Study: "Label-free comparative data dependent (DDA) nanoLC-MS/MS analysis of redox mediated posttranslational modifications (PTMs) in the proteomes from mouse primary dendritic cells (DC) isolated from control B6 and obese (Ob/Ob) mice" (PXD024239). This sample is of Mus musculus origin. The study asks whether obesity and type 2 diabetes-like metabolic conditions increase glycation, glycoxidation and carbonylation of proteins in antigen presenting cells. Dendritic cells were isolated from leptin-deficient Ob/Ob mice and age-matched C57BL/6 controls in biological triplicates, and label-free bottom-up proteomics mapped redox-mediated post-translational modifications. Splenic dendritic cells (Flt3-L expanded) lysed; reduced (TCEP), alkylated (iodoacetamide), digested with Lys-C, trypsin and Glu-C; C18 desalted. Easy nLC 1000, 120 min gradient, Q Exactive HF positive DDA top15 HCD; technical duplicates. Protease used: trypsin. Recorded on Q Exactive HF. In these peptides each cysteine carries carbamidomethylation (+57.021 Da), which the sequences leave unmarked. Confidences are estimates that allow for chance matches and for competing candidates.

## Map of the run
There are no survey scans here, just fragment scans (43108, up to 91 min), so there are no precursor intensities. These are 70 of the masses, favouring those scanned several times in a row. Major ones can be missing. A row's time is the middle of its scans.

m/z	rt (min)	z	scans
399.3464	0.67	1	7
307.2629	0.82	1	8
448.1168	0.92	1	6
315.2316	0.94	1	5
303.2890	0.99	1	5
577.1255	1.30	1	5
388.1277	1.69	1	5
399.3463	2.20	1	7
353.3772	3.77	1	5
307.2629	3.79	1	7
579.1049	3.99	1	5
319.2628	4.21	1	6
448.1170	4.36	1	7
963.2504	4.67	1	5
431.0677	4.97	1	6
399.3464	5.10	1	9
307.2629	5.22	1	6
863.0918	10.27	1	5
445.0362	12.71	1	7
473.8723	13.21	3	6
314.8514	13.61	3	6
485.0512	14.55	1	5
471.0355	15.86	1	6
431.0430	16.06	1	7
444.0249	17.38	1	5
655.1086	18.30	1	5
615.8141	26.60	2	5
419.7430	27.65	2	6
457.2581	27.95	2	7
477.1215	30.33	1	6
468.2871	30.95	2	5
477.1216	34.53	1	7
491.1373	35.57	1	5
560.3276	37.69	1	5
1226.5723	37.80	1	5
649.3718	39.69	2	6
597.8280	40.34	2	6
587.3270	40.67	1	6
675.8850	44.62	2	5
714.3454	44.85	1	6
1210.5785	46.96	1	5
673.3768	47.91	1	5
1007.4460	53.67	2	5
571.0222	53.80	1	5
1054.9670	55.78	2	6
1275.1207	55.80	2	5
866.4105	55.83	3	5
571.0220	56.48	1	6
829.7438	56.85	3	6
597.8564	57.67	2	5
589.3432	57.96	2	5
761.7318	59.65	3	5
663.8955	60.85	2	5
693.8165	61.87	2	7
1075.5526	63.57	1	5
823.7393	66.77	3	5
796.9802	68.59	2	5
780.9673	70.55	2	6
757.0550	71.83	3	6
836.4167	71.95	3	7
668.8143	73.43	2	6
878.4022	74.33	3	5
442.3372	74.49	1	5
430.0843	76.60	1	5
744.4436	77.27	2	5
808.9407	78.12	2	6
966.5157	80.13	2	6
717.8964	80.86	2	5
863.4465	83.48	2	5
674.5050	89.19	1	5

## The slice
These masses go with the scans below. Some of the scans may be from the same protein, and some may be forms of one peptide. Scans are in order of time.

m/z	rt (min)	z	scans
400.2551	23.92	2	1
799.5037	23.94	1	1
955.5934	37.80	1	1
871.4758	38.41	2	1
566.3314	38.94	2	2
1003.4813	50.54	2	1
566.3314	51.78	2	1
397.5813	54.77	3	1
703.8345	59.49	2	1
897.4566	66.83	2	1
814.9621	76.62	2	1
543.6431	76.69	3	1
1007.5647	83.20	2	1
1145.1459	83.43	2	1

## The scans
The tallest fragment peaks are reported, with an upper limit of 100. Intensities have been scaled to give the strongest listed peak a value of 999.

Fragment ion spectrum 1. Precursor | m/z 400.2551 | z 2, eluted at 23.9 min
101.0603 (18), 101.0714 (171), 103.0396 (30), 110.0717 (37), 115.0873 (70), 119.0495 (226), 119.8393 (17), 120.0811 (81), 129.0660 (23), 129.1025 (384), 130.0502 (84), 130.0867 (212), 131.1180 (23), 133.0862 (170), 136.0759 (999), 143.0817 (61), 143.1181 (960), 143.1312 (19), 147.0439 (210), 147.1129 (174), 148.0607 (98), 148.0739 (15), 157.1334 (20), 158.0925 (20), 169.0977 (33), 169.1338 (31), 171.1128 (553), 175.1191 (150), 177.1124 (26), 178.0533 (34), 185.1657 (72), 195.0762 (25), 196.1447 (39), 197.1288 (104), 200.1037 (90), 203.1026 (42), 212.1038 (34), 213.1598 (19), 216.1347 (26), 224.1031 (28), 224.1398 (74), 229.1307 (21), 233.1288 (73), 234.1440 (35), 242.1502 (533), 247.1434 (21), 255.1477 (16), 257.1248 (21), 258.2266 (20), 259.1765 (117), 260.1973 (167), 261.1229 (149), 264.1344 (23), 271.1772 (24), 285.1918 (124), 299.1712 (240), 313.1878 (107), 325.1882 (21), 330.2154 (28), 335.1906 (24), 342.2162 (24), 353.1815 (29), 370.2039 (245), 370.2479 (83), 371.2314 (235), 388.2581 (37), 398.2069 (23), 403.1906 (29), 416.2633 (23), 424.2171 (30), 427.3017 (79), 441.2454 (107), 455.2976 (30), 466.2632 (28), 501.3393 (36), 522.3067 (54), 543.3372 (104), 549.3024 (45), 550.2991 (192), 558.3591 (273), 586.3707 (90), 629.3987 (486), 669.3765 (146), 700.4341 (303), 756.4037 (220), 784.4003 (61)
Peptide call: VAAGLQIK - almost certain
Peaks accounted for:
143.1181  a2
171.1128  b2
242.1502  b3
629.3987  y6
129.1025  y1-H2O
700.4341  y7
558.3591  y5
299.1712  b4
371.2314  y3-NH3
130.0867  y1-NH3
147.1129  y1
101.0714  Q immonium
260.1973  y2
313.1878  internal AAGL
200.1037  internal AAG
370.2479  y3-H2O
224.1398  b3-H2O
115.0873  internal AA-CO
143.0817  internal AA
522.3067  b6-H2O
388.2581  y3
501.3393  y4
271.1772  a4
129.0660  internal AG

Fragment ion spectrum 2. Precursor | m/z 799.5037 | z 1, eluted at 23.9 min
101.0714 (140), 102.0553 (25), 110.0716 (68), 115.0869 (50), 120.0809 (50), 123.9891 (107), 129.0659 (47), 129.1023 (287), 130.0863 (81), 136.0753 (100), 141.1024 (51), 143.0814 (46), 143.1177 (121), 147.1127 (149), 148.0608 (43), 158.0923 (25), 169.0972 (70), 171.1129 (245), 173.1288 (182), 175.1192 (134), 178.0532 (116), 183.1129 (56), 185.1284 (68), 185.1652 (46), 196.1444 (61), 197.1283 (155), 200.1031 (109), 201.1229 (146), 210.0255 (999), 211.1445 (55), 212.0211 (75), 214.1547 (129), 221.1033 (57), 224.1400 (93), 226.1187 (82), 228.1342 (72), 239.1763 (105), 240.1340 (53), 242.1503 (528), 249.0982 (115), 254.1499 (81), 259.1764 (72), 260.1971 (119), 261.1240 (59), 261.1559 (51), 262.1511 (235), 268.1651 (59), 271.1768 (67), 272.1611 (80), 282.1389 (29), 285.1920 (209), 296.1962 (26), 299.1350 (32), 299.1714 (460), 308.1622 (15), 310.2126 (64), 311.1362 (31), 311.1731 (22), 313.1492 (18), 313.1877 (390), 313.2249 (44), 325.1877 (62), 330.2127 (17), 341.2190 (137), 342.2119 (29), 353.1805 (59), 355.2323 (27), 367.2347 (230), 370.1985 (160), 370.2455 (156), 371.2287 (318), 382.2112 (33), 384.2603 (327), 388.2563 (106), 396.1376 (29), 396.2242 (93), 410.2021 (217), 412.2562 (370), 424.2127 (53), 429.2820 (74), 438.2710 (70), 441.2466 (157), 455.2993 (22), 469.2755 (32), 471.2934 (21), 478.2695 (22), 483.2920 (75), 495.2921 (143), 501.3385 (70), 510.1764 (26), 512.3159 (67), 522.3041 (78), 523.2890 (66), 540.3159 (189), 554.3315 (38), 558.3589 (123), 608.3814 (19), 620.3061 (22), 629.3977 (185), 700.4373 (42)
Same neutral mass as scan 1, in a different charge state and at about the same time. Shared peaks include scan 1's b4, y1, y2, y3, y4, y5, y6 and y7.
Peptide call: VAAGLQIK - almost certain
Peaks accounted for:
242.1503  b3
299.1714  b4
313.1877  internal AAGL
412.2562  b5
384.2603  a5
129.1023  y1-H2O
171.1129  b2
540.3159  b6
629.3977  y6
370.2455  y3-H2O
147.1127  y1
101.0714  Q immonium
214.1547  a3
558.3589  y5
143.1177  a2
260.1971  y2
200.1031  internal AAG
388.2563  y3
522.3041  b6-H2O
501.3385  y4
512.3159  a6
271.1768  a4
523.2890  b6-NH3
700.4373  y7
355.2323  internal LQI

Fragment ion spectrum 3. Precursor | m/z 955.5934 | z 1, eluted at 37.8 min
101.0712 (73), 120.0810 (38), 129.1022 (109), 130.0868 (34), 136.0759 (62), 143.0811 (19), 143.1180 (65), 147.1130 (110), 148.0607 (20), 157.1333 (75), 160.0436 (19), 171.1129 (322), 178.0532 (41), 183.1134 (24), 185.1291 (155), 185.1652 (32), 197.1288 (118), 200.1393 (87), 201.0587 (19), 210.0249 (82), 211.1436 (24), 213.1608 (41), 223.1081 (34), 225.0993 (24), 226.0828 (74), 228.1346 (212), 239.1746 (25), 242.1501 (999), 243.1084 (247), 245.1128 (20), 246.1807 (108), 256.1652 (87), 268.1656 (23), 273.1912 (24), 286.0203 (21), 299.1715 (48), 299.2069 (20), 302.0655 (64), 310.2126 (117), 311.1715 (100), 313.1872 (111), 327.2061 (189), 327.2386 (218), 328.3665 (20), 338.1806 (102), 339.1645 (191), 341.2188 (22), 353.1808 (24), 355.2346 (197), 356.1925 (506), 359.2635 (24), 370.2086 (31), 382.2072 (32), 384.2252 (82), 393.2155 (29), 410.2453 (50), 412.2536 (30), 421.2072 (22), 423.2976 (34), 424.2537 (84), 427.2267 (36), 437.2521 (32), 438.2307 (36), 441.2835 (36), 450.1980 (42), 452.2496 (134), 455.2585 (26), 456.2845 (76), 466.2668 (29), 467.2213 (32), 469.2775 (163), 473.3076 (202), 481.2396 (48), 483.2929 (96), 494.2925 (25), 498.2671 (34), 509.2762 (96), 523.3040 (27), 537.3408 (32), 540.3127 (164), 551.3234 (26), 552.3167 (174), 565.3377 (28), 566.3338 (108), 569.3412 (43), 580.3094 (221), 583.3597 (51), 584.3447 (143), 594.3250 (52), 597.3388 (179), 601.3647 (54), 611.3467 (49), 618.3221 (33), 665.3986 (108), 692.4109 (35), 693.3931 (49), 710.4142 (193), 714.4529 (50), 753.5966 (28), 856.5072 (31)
Peptide call: VAALQNLVK - almost certain
Peaks accounted for:
242.1501  b3
356.1925  internal LQN
171.1129  b2
580.3094  b6-NH3
327.2386  a4
473.3076  y4
355.2346  b4
710.4142  b7
597.3388  b6
469.2775  internal LQNL
584.3447  y5-NH3
313.1872  internal ALQ
147.1130  y1
129.1022  y1-H2O
246.1807  y2
483.2929  b5
256.1652  internal AAL
384.2252  internal AALQ
456.2845  y4-NH3
101.0712  Q immonium
143.1180  a2
601.3647  y5
714.4529  y6
693.3931  b7-NH3
569.3412  a6
427.2267  internal ALQN
692.4109  b7-H2O
466.2668  b5-NH3
455.2585  internal QNLV
359.2635  y3

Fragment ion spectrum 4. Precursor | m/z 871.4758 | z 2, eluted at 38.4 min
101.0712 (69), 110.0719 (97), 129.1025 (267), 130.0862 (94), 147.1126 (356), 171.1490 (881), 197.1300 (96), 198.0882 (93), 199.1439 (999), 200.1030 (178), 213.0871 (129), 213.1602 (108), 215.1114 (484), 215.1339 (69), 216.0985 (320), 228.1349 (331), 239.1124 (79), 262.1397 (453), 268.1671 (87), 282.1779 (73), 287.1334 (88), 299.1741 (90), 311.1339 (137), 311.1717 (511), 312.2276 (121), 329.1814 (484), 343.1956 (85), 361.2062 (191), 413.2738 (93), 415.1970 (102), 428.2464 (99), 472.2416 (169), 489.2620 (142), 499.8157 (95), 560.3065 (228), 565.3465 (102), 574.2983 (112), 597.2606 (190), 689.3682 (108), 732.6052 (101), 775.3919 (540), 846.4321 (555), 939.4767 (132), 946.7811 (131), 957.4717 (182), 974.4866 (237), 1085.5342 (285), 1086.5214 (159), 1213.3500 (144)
Peptide call: VVLNTLQQASQAQVDK - almost certain
Peaks accounted for:
199.1439  b2
171.1490  a2
846.4321  y8
775.3919  y7
311.1717  internal LNT-H2O
329.1814  internal LNT
262.1397  y2
147.1126  y1
228.1349  internal LN
216.0985  internal NT
1085.5342  y10-NH3
129.1025  y1-H2O
974.4866  y9
560.3065  y5
361.2062  y3
957.4717  y9-NH3
200.1030  internal QA
472.2416  y4-NH3
489.2620  y4
312.2276  b3
213.1602  internal VL
428.2464  internal VLNT
130.0862  y1-NH3
198.0882  internal NT-H2O
287.1334  internal QAS
343.1956  y3-H2O
101.0712  Q immonium

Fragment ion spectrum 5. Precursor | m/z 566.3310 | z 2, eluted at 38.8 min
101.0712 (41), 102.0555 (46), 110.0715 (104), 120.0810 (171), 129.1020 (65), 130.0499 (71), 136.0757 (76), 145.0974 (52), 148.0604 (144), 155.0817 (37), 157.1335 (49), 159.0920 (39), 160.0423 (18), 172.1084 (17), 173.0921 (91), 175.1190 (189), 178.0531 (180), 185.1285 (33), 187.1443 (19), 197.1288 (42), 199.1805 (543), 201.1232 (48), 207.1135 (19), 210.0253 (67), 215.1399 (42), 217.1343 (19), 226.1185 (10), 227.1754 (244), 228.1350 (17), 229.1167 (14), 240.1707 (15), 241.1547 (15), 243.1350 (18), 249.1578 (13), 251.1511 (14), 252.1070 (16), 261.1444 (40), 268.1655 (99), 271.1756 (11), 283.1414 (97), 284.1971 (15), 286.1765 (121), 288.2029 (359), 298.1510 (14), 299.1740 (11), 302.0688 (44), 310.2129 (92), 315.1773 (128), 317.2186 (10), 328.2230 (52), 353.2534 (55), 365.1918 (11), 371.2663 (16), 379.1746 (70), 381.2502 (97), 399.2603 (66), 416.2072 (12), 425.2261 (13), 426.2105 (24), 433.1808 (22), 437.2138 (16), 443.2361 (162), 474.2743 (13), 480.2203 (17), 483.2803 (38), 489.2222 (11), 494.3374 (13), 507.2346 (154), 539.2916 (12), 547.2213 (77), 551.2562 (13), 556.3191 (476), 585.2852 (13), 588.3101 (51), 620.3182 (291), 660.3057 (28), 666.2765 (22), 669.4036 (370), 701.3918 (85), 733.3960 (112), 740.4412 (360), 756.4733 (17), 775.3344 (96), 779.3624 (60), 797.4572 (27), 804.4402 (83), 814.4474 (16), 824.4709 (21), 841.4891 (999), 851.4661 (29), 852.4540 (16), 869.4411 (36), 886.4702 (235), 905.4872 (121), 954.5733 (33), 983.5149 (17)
Peptide call: ILTAIIQGM[Oxidation]R - almost certain
Peaks accounted for:
841.4891  y8-CH4SO
199.1805  a2
556.3191  y5-CH4SO
669.4036  y6-CH4SO
740.4412  y7-CH4SO
620.3182  y5
227.1754  b2
175.1190  y1
443.2361  y4-CH4SO
507.2346  y4
315.1773  y3-CH4SO
286.1765  internal LTA
905.4872  y8
733.3960  y6
268.1655  internal LTA-H2O
381.2502  b4-H2O
310.2129  b3-H2O
804.4402  y7
379.1746  y3
399.2603  b4
328.2230  b3
101.0712  Q immonium
954.5733  y9-CH4SO
371.2663  a4
494.3374  b5-H2O
489.2222  y4-H2O
299.1740  internal IQG

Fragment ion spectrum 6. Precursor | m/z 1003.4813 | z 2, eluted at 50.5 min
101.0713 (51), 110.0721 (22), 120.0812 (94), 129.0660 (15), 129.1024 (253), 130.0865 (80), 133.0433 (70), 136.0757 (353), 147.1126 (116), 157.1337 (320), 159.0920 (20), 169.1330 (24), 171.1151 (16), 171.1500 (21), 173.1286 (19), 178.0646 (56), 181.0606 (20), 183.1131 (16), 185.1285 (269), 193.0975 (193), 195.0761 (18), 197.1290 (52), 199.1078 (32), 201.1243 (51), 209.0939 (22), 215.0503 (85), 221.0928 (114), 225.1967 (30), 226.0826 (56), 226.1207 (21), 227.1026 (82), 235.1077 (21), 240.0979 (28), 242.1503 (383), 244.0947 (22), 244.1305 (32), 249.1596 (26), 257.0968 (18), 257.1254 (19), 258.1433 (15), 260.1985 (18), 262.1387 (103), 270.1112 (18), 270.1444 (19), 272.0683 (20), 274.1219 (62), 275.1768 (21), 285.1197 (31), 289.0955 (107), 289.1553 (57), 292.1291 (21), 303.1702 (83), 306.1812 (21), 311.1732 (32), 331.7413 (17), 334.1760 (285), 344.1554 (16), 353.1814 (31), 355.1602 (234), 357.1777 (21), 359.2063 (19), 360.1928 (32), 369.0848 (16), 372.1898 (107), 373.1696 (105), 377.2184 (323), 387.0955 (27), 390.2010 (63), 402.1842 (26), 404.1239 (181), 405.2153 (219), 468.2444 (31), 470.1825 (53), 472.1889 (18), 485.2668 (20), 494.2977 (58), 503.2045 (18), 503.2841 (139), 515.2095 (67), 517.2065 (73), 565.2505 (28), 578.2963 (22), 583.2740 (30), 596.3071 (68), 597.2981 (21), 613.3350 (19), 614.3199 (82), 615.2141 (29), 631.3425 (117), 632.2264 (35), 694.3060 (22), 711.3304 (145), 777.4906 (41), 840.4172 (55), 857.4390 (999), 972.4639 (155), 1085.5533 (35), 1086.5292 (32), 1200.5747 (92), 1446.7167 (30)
Peptide call: AIGYICQDIDPEQLQDK - almost certain
Peaks accounted for:
857.4390  y7
242.1503  b3
136.0757  Y immonium
377.2184  a4
157.1337  a2
334.1760  internal IGY
185.1285  b2
129.1024  y1-H2O
355.1602  internal PEQ
405.2153  b4
193.0975  internal GY-CO
404.1239  internal CQD
972.4639  y8
711.3304  internal PEQLQD
503.2841  y4
631.3425  y5
147.1126  y1
221.0928  internal GY
289.0955  internal CQ
372.1898  y3-H2O
373.1696  y3-NH3
262.1387  y2
1200.5747  y10
614.3199  y5-NH3
227.1026  internal PE
130.0865  y1-NH3
517.2065  internal ICQD
133.0433  C(cam) immonium
596.3071  internal PEQLQ
390.2010  y3
274.1219  internal IC
840.4172  y7-NH3
101.0713  Q immonium
1085.5533  y9
199.1078  internal PE-CO
244.1305  y2-H2O
468.2444  internal PEQL
402.1842  internal ICQ
209.0939  internal PE-H2O
244.0947  internal QD
357.1777  internal QDI
613.3350  y5-H2O
171.1151  internal IG

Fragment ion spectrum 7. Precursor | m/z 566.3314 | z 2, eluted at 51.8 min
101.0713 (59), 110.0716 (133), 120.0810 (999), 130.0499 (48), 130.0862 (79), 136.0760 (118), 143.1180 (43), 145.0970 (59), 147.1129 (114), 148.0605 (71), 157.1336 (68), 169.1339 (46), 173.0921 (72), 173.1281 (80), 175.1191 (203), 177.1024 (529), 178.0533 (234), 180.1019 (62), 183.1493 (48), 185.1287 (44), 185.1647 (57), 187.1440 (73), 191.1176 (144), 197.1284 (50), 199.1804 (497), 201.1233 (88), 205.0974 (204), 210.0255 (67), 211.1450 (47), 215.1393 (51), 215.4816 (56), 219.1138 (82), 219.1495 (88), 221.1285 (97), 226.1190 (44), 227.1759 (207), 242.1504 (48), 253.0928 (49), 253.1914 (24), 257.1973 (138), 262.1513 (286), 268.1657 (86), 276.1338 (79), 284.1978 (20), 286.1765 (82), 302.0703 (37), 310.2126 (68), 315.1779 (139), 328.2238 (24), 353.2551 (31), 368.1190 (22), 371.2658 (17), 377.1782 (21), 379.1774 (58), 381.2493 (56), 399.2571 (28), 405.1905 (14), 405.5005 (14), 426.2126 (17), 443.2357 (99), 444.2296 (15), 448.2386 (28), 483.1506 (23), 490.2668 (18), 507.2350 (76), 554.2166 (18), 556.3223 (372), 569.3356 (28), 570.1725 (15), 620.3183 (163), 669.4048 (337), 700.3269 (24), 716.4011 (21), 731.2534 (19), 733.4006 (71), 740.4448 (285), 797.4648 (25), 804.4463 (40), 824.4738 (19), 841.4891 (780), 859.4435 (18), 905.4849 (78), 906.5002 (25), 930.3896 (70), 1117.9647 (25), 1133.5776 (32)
The same precursor as scan 5, but 13 min later. Recurring here: scan 5's b4, y1, y3, y4, y5, y6, y7 and y8.
Peptide call: ILTAIIQGM[Oxidation]R - highly likely
Peaks accounted for:
841.4891  y8-CH4SO
199.1804  a2
556.3223  y5-CH4SO
669.4048  y6-CH4SO
740.4448  y7-CH4SO
227.1759  b2
175.1191  y1
620.3183  y5
315.1779  y3-CH4SO
443.2357  y4-CH4SO
905.4849  y8
507.2350  y4
733.4006  y6
310.2126  b3-H2O
101.0713  Q immonium
379.1774  y3
381.2493  b4-H2O
804.4463  y7
399.2571  b4
328.2238  b3
371.2658  a4

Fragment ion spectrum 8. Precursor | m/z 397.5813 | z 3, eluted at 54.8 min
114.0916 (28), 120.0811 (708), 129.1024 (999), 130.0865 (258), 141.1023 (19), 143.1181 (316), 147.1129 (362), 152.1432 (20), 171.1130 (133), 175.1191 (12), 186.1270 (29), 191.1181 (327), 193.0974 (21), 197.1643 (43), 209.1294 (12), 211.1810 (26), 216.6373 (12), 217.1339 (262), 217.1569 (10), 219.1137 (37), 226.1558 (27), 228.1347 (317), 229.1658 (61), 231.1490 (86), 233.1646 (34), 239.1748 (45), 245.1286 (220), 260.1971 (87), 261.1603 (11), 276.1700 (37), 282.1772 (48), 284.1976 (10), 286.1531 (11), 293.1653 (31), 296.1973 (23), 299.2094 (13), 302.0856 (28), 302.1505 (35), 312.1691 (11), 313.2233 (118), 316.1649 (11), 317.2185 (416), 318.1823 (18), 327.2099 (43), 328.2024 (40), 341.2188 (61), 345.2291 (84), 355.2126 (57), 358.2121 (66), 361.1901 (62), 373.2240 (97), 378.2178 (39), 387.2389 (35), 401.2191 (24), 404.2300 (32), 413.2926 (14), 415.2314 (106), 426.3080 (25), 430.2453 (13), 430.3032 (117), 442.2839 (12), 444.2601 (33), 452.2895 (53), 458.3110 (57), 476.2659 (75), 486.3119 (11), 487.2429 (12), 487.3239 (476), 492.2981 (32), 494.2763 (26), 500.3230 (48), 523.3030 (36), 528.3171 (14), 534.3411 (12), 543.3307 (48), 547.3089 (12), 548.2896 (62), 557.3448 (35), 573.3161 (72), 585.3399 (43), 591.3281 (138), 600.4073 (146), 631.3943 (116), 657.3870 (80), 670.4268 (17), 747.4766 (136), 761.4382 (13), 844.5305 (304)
Peptide call: AFKPFLGIGLK - almost certain
Peaks accounted for:
129.1024  y1-H2O
120.0811  F immonium
487.3239  y5
317.2185  y3
147.1129  y1
191.1181  a2
228.1347  internal GIG
143.1181  internal LG-CO
844.5305  y8
217.1339  internal PF-CO
130.0865  y1-NH3
245.1286  internal PF
600.4073  y6
591.3281  b5
747.4766  y7
171.1130  internal LG
430.3032  y4
415.2314  internal PFLG
373.2240  internal FKP
260.1971  y2
573.3161  b5-H2O
358.2121  internal PFL
341.2188  internal LGIG
585.3399  internal PFLGIG
219.1137  b2
276.1700  internal FK
233.1646  internal FL-CO
444.2601  b4
226.1558  internal KP
318.1823  internal FLG
528.3171  internal PFLGI
299.2094  y3-H2O
761.4382  b7
261.1603  internal FL
284.1976  internal LGI

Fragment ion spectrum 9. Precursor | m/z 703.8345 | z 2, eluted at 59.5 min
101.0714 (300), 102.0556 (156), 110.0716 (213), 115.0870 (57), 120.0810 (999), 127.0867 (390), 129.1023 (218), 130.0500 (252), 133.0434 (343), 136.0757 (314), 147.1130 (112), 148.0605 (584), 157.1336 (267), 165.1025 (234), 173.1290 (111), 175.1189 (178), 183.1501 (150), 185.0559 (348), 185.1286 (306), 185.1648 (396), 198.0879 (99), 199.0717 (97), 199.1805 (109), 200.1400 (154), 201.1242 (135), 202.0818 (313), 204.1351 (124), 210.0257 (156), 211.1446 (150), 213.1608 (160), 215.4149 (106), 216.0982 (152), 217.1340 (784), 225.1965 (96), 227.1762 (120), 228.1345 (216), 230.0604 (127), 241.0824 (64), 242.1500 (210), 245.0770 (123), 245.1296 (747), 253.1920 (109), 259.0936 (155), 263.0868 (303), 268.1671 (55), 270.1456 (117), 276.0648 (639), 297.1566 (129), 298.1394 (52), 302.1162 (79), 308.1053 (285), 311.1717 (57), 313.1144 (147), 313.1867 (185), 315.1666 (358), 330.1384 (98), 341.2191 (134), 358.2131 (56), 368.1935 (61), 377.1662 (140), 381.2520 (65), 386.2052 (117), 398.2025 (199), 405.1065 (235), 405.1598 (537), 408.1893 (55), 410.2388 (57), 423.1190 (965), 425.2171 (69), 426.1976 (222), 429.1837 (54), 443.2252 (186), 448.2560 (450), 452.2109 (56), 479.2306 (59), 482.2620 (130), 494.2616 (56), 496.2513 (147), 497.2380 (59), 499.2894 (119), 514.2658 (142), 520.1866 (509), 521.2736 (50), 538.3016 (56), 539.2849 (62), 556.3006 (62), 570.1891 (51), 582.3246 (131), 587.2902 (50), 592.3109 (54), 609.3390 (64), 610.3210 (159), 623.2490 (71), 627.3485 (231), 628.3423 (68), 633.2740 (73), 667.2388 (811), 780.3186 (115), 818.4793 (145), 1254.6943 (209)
Peptide call: ALQSNILPFCDE - almost certain
Peaks accounted for:
120.0810  F immonium
423.1190  y3
667.2388  y5
148.0605  y1
405.1598  internal PFC
520.1866  internal PFCD
315.1666  internal SNI
133.0434  C(cam) immonium
185.1286  b2
263.0868  y2
101.0714  Q immonium
157.1336  a2
130.0500  y1-H2O
405.1065  y3-H2O
627.3485  b6
443.2252  internal LQSN
313.1867  b3
610.3210  b6-NH3
102.0556  E immonium
496.2513  b5-H2O
514.2658  b5
341.2191  internal NIL
297.1566  internal SNI-H2O
245.0770  y2-H2O
780.3186  y6
330.1384  internal QSN
609.3390  b6-H2O
497.2380  b5-NH3
358.2131  internal LPF
570.1891  y4

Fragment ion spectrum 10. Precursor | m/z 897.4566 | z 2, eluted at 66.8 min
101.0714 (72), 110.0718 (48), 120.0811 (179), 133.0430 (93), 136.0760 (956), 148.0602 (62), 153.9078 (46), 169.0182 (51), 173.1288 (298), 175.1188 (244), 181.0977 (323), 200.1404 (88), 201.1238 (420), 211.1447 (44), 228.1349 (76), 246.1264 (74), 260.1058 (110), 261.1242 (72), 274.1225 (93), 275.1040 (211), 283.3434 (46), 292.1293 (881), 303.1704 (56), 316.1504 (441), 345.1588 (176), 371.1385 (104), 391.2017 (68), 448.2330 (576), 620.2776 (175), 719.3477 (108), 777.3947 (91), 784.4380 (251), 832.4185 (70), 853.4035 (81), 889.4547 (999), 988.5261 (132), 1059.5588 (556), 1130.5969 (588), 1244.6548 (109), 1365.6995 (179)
Peptide call: YQVCLAAVGLVGDLCR - almost certain
Peaks accounted for:
889.4547  y8
136.0760  Y immonium
292.1293  b2
1130.5969  y11
448.2330  y3
1059.5588  y10
175.1188  y1
275.1040  b2-NH3
345.1588  internal CLA
620.2776  y5
988.5261  y9
260.1058  internal VC
719.3477  y6
133.0430  C(cam) immonium
274.1225  b2-H2O
200.1404  internal QV-CO
228.1349  internal QV
101.0714  Q immonium
391.2017  b3

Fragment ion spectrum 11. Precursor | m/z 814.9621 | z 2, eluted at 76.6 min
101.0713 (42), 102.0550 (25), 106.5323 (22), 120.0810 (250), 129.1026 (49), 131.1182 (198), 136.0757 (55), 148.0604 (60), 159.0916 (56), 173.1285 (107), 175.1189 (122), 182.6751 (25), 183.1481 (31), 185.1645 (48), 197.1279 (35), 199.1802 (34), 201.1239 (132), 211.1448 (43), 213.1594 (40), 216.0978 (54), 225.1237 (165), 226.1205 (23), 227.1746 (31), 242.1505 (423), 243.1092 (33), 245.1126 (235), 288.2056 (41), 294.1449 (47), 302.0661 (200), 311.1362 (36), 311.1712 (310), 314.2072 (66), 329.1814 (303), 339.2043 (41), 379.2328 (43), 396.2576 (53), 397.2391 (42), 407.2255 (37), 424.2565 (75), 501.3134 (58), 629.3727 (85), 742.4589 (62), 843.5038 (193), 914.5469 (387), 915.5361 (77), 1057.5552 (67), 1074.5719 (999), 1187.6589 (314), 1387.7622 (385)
Peptide call: LQSLLCATLQNVLR - almost certain
Peaks accounted for:
1074.5719  y9
242.1505  b2
914.5469  y8
1387.7622  y12
1187.6589  y10
311.1712  b3-H2O
329.1814  b3
843.5038  y7
225.1237  b2-NH3
201.1239  internal SL
175.1189  y1
173.1285  internal SL-CO
629.3727  y5
424.2565  b4-H2O
1057.5552  y9-NH3
314.2072  internal SLL
742.4589  y6
501.3134  y4
216.0978  internal QS
185.1645  internal VL-CO
101.0713  Q immonium
288.2056  y2
213.1594  internal VL
199.1802  internal LL-CO
243.1092  internal QN
227.1746  internal LL

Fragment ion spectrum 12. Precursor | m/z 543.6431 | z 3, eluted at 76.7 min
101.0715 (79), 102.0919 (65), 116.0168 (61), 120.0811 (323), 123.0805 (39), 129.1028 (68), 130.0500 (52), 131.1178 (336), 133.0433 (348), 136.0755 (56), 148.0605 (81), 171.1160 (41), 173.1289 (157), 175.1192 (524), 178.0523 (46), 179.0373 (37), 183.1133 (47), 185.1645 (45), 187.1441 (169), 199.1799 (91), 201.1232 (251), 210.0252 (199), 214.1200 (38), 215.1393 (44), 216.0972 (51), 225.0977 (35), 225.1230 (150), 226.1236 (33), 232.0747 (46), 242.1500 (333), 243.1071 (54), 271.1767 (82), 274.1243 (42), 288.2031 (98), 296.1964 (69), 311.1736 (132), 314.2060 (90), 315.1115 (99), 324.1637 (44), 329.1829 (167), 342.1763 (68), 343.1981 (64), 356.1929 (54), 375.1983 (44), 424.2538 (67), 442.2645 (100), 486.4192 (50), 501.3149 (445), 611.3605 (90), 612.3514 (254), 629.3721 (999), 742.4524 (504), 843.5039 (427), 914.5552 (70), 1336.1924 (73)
Same neutral mass as scan 11, at another charge and at about the same time. Recurring here: scan 11's b2, b3, y1, y2, y4, y5, y6 and y7.
Peptide call: LQSLLCATLQNVLR - almost certain
Peaks accounted for:
629.3721  y5
175.1192  y1
742.4524  y6
501.3149  y4
843.5039  y7
133.0433  C(cam) immonium
242.1500  b2
612.3514  y5-NH3
201.1232  internal SL
187.1441  internal TL-CO
329.1829  b3
173.1289  internal SL-CO
225.1230  b2-NH3
311.1736  b3-H2O
442.2645  b4
288.2031  y2
314.2060  internal SLL
271.1767  y2-NH3
101.0715  Q immonium
296.1964  internal SLL-H2O
342.1763  internal QNV
424.2538  b4-H2O
343.1981  internal TLQ
356.1929  internal LQN
243.1071  internal QN
216.0972  internal QS
183.1133  internal SL-H2O
232.0747  internal CA
215.1393  internal TL
274.1243  internal LC
214.1200  internal NV
226.1236  b2-NH3 M+1

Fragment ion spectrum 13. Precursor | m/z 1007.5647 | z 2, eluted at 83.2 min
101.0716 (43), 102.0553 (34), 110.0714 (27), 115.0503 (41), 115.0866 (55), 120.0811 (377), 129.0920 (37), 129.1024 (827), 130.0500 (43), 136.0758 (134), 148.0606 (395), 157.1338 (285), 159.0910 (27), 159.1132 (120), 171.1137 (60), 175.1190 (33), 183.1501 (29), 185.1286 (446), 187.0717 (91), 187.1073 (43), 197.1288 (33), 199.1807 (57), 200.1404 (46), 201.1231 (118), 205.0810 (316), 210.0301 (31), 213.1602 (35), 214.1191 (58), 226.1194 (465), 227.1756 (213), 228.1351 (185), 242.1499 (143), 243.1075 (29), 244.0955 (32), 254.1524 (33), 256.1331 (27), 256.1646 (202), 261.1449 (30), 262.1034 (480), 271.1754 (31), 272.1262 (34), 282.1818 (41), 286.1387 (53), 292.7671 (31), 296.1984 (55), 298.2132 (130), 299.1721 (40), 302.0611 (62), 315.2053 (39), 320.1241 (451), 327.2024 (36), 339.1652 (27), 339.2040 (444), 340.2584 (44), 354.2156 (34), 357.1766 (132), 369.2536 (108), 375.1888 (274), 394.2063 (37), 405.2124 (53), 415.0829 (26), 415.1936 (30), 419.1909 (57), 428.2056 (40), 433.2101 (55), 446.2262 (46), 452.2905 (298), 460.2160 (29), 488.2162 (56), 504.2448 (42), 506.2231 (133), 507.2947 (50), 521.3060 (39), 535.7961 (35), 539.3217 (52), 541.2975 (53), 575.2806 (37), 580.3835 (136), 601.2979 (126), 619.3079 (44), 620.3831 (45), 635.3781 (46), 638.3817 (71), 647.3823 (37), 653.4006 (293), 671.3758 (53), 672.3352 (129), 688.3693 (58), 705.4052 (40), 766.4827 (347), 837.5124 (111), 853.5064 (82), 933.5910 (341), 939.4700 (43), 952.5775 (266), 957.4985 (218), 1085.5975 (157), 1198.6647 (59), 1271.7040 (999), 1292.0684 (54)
Peptide call: SVKPQILSVFGDIALAIGGE - almost certain
Peaks accounted for:
1271.7040  b12
262.1034  y3
320.1241  internal FGD
339.2040  internal PQI
148.0606  y1
120.0811  F immonium
766.4827  b7
205.0810  y2
452.2905  internal PQIL
653.4006  b6
375.1888  y4
952.5775  b9
256.1646  internal ALA
228.1351  internal IGG
242.1499  internal AIG
357.1766  y4-H2O
298.2132  internal IAL
159.1132  a2
187.0717  y2-H2O
853.5064  b8
419.1909  internal VFGD
433.2101  internal FGDI
286.1387  internal GDI
541.2975  y6-H2O
539.3217  internal PQILS
446.2262  y5
635.3781  b6-H2O
130.0500  y1-H2O
187.1073  b2
101.0716  Q immonium
299.1721  internal AIGG
428.2056  y5-H2O
315.2053  b3
102.0553  E immonium
354.2156  internal KPQ
244.0955  y3-H2O

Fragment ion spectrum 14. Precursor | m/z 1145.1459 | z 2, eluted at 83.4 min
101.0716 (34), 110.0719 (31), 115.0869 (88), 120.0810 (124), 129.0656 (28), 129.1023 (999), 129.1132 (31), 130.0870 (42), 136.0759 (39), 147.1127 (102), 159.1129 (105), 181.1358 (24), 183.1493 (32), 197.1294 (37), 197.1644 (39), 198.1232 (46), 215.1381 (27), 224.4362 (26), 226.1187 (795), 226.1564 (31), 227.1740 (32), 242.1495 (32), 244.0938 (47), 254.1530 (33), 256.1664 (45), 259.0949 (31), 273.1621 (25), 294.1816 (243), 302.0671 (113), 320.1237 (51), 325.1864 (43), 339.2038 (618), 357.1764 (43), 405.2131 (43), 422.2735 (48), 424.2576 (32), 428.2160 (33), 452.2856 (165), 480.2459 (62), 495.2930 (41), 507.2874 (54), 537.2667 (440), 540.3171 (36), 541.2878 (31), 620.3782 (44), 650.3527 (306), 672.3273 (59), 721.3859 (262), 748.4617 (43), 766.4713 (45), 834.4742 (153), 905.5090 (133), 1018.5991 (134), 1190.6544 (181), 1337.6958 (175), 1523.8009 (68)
Relative to scan 13, the neutral mass is about 275.16 Da heavier. Recurring here: scan 13's b7. Shifted by that mass: that scan's y2 to 480.2459 (y4 here), y3 to 537.2667 (y5 here), y4 to 650.3527 (y6 here), y5 to 721.3859 (y7 here).
Peptide call: SVKPQILSVFGDIALAIGGEFK - almost certain
Peaks accounted for:
129.1023  y1-H2O
226.1187  internal PQ
339.2038  internal PQI
537.2667  y5
650.3527  y6
721.3859  y7
294.1816  y2
1190.6544  y12
1337.6958  y13
452.2856  internal PQIL
834.4742  y8
1018.5991  y10
905.5090  y9
120.0810  F immonium
159.1129  a2
147.1127  y1
1523.8009  y15
480.2459  y4
320.1237  internal FGD
244.0938  internal GGE
198.1232  internal PQ-CO
256.1664  internal ALA
766.4713  b7
357.1764  internal GDIA
748.4617  b7-H2O
405.2131  y3-H2O
130.0870  y1-NH3
540.3171  b5
101.0716  Q immonium
242.1495  internal QI
227.1740  internal IL
226.1564  internal KP

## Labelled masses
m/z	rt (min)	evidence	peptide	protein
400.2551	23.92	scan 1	VAAGLQIK	Kpnb1
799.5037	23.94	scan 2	VAAGLQIK	Kpnb1
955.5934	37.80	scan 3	VAALQNLVK	Kpnb1
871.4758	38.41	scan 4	VVLNTLQQASQAQVDK	Kpnb1
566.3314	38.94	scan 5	ILTAIIQGM[Oxidation]R	Kpnb1
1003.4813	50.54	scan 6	AIGYICQDIDPEQLQDK	Kpnb1
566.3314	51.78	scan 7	ILTAIIQGM[Oxidation]R	Kpnb1
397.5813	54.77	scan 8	AFKPFLGIGLK	Kpnb1
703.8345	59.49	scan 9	ALQSNILPFCDE	Kpnb1
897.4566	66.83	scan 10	YQVCLAAVGLVGDLCR	Kpnb1
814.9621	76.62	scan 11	LQSLLCATLQNVLR	Kpnb1
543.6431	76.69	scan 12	LQSLLCATLQNVLR	Kpnb1
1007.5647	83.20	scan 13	SVKPQILSVFGDIALAIGGE	Kpnb1
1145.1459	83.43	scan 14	SVKPQILSVFGDIALAIGGEFK	Kpnb1

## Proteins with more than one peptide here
- Scans 1, 2, 3, 4, 5, 6, 7, 8, 9, 10, 11, 12, 13 and 14: 11 peptides of Importin subunit beta-1 (Kpnb1, P70168). These scans cover residues 55-62, 153-169, 173-182, 235-243, 580-593, 649-659, 664-691, 708-729 and 734-749 of its 876 residues.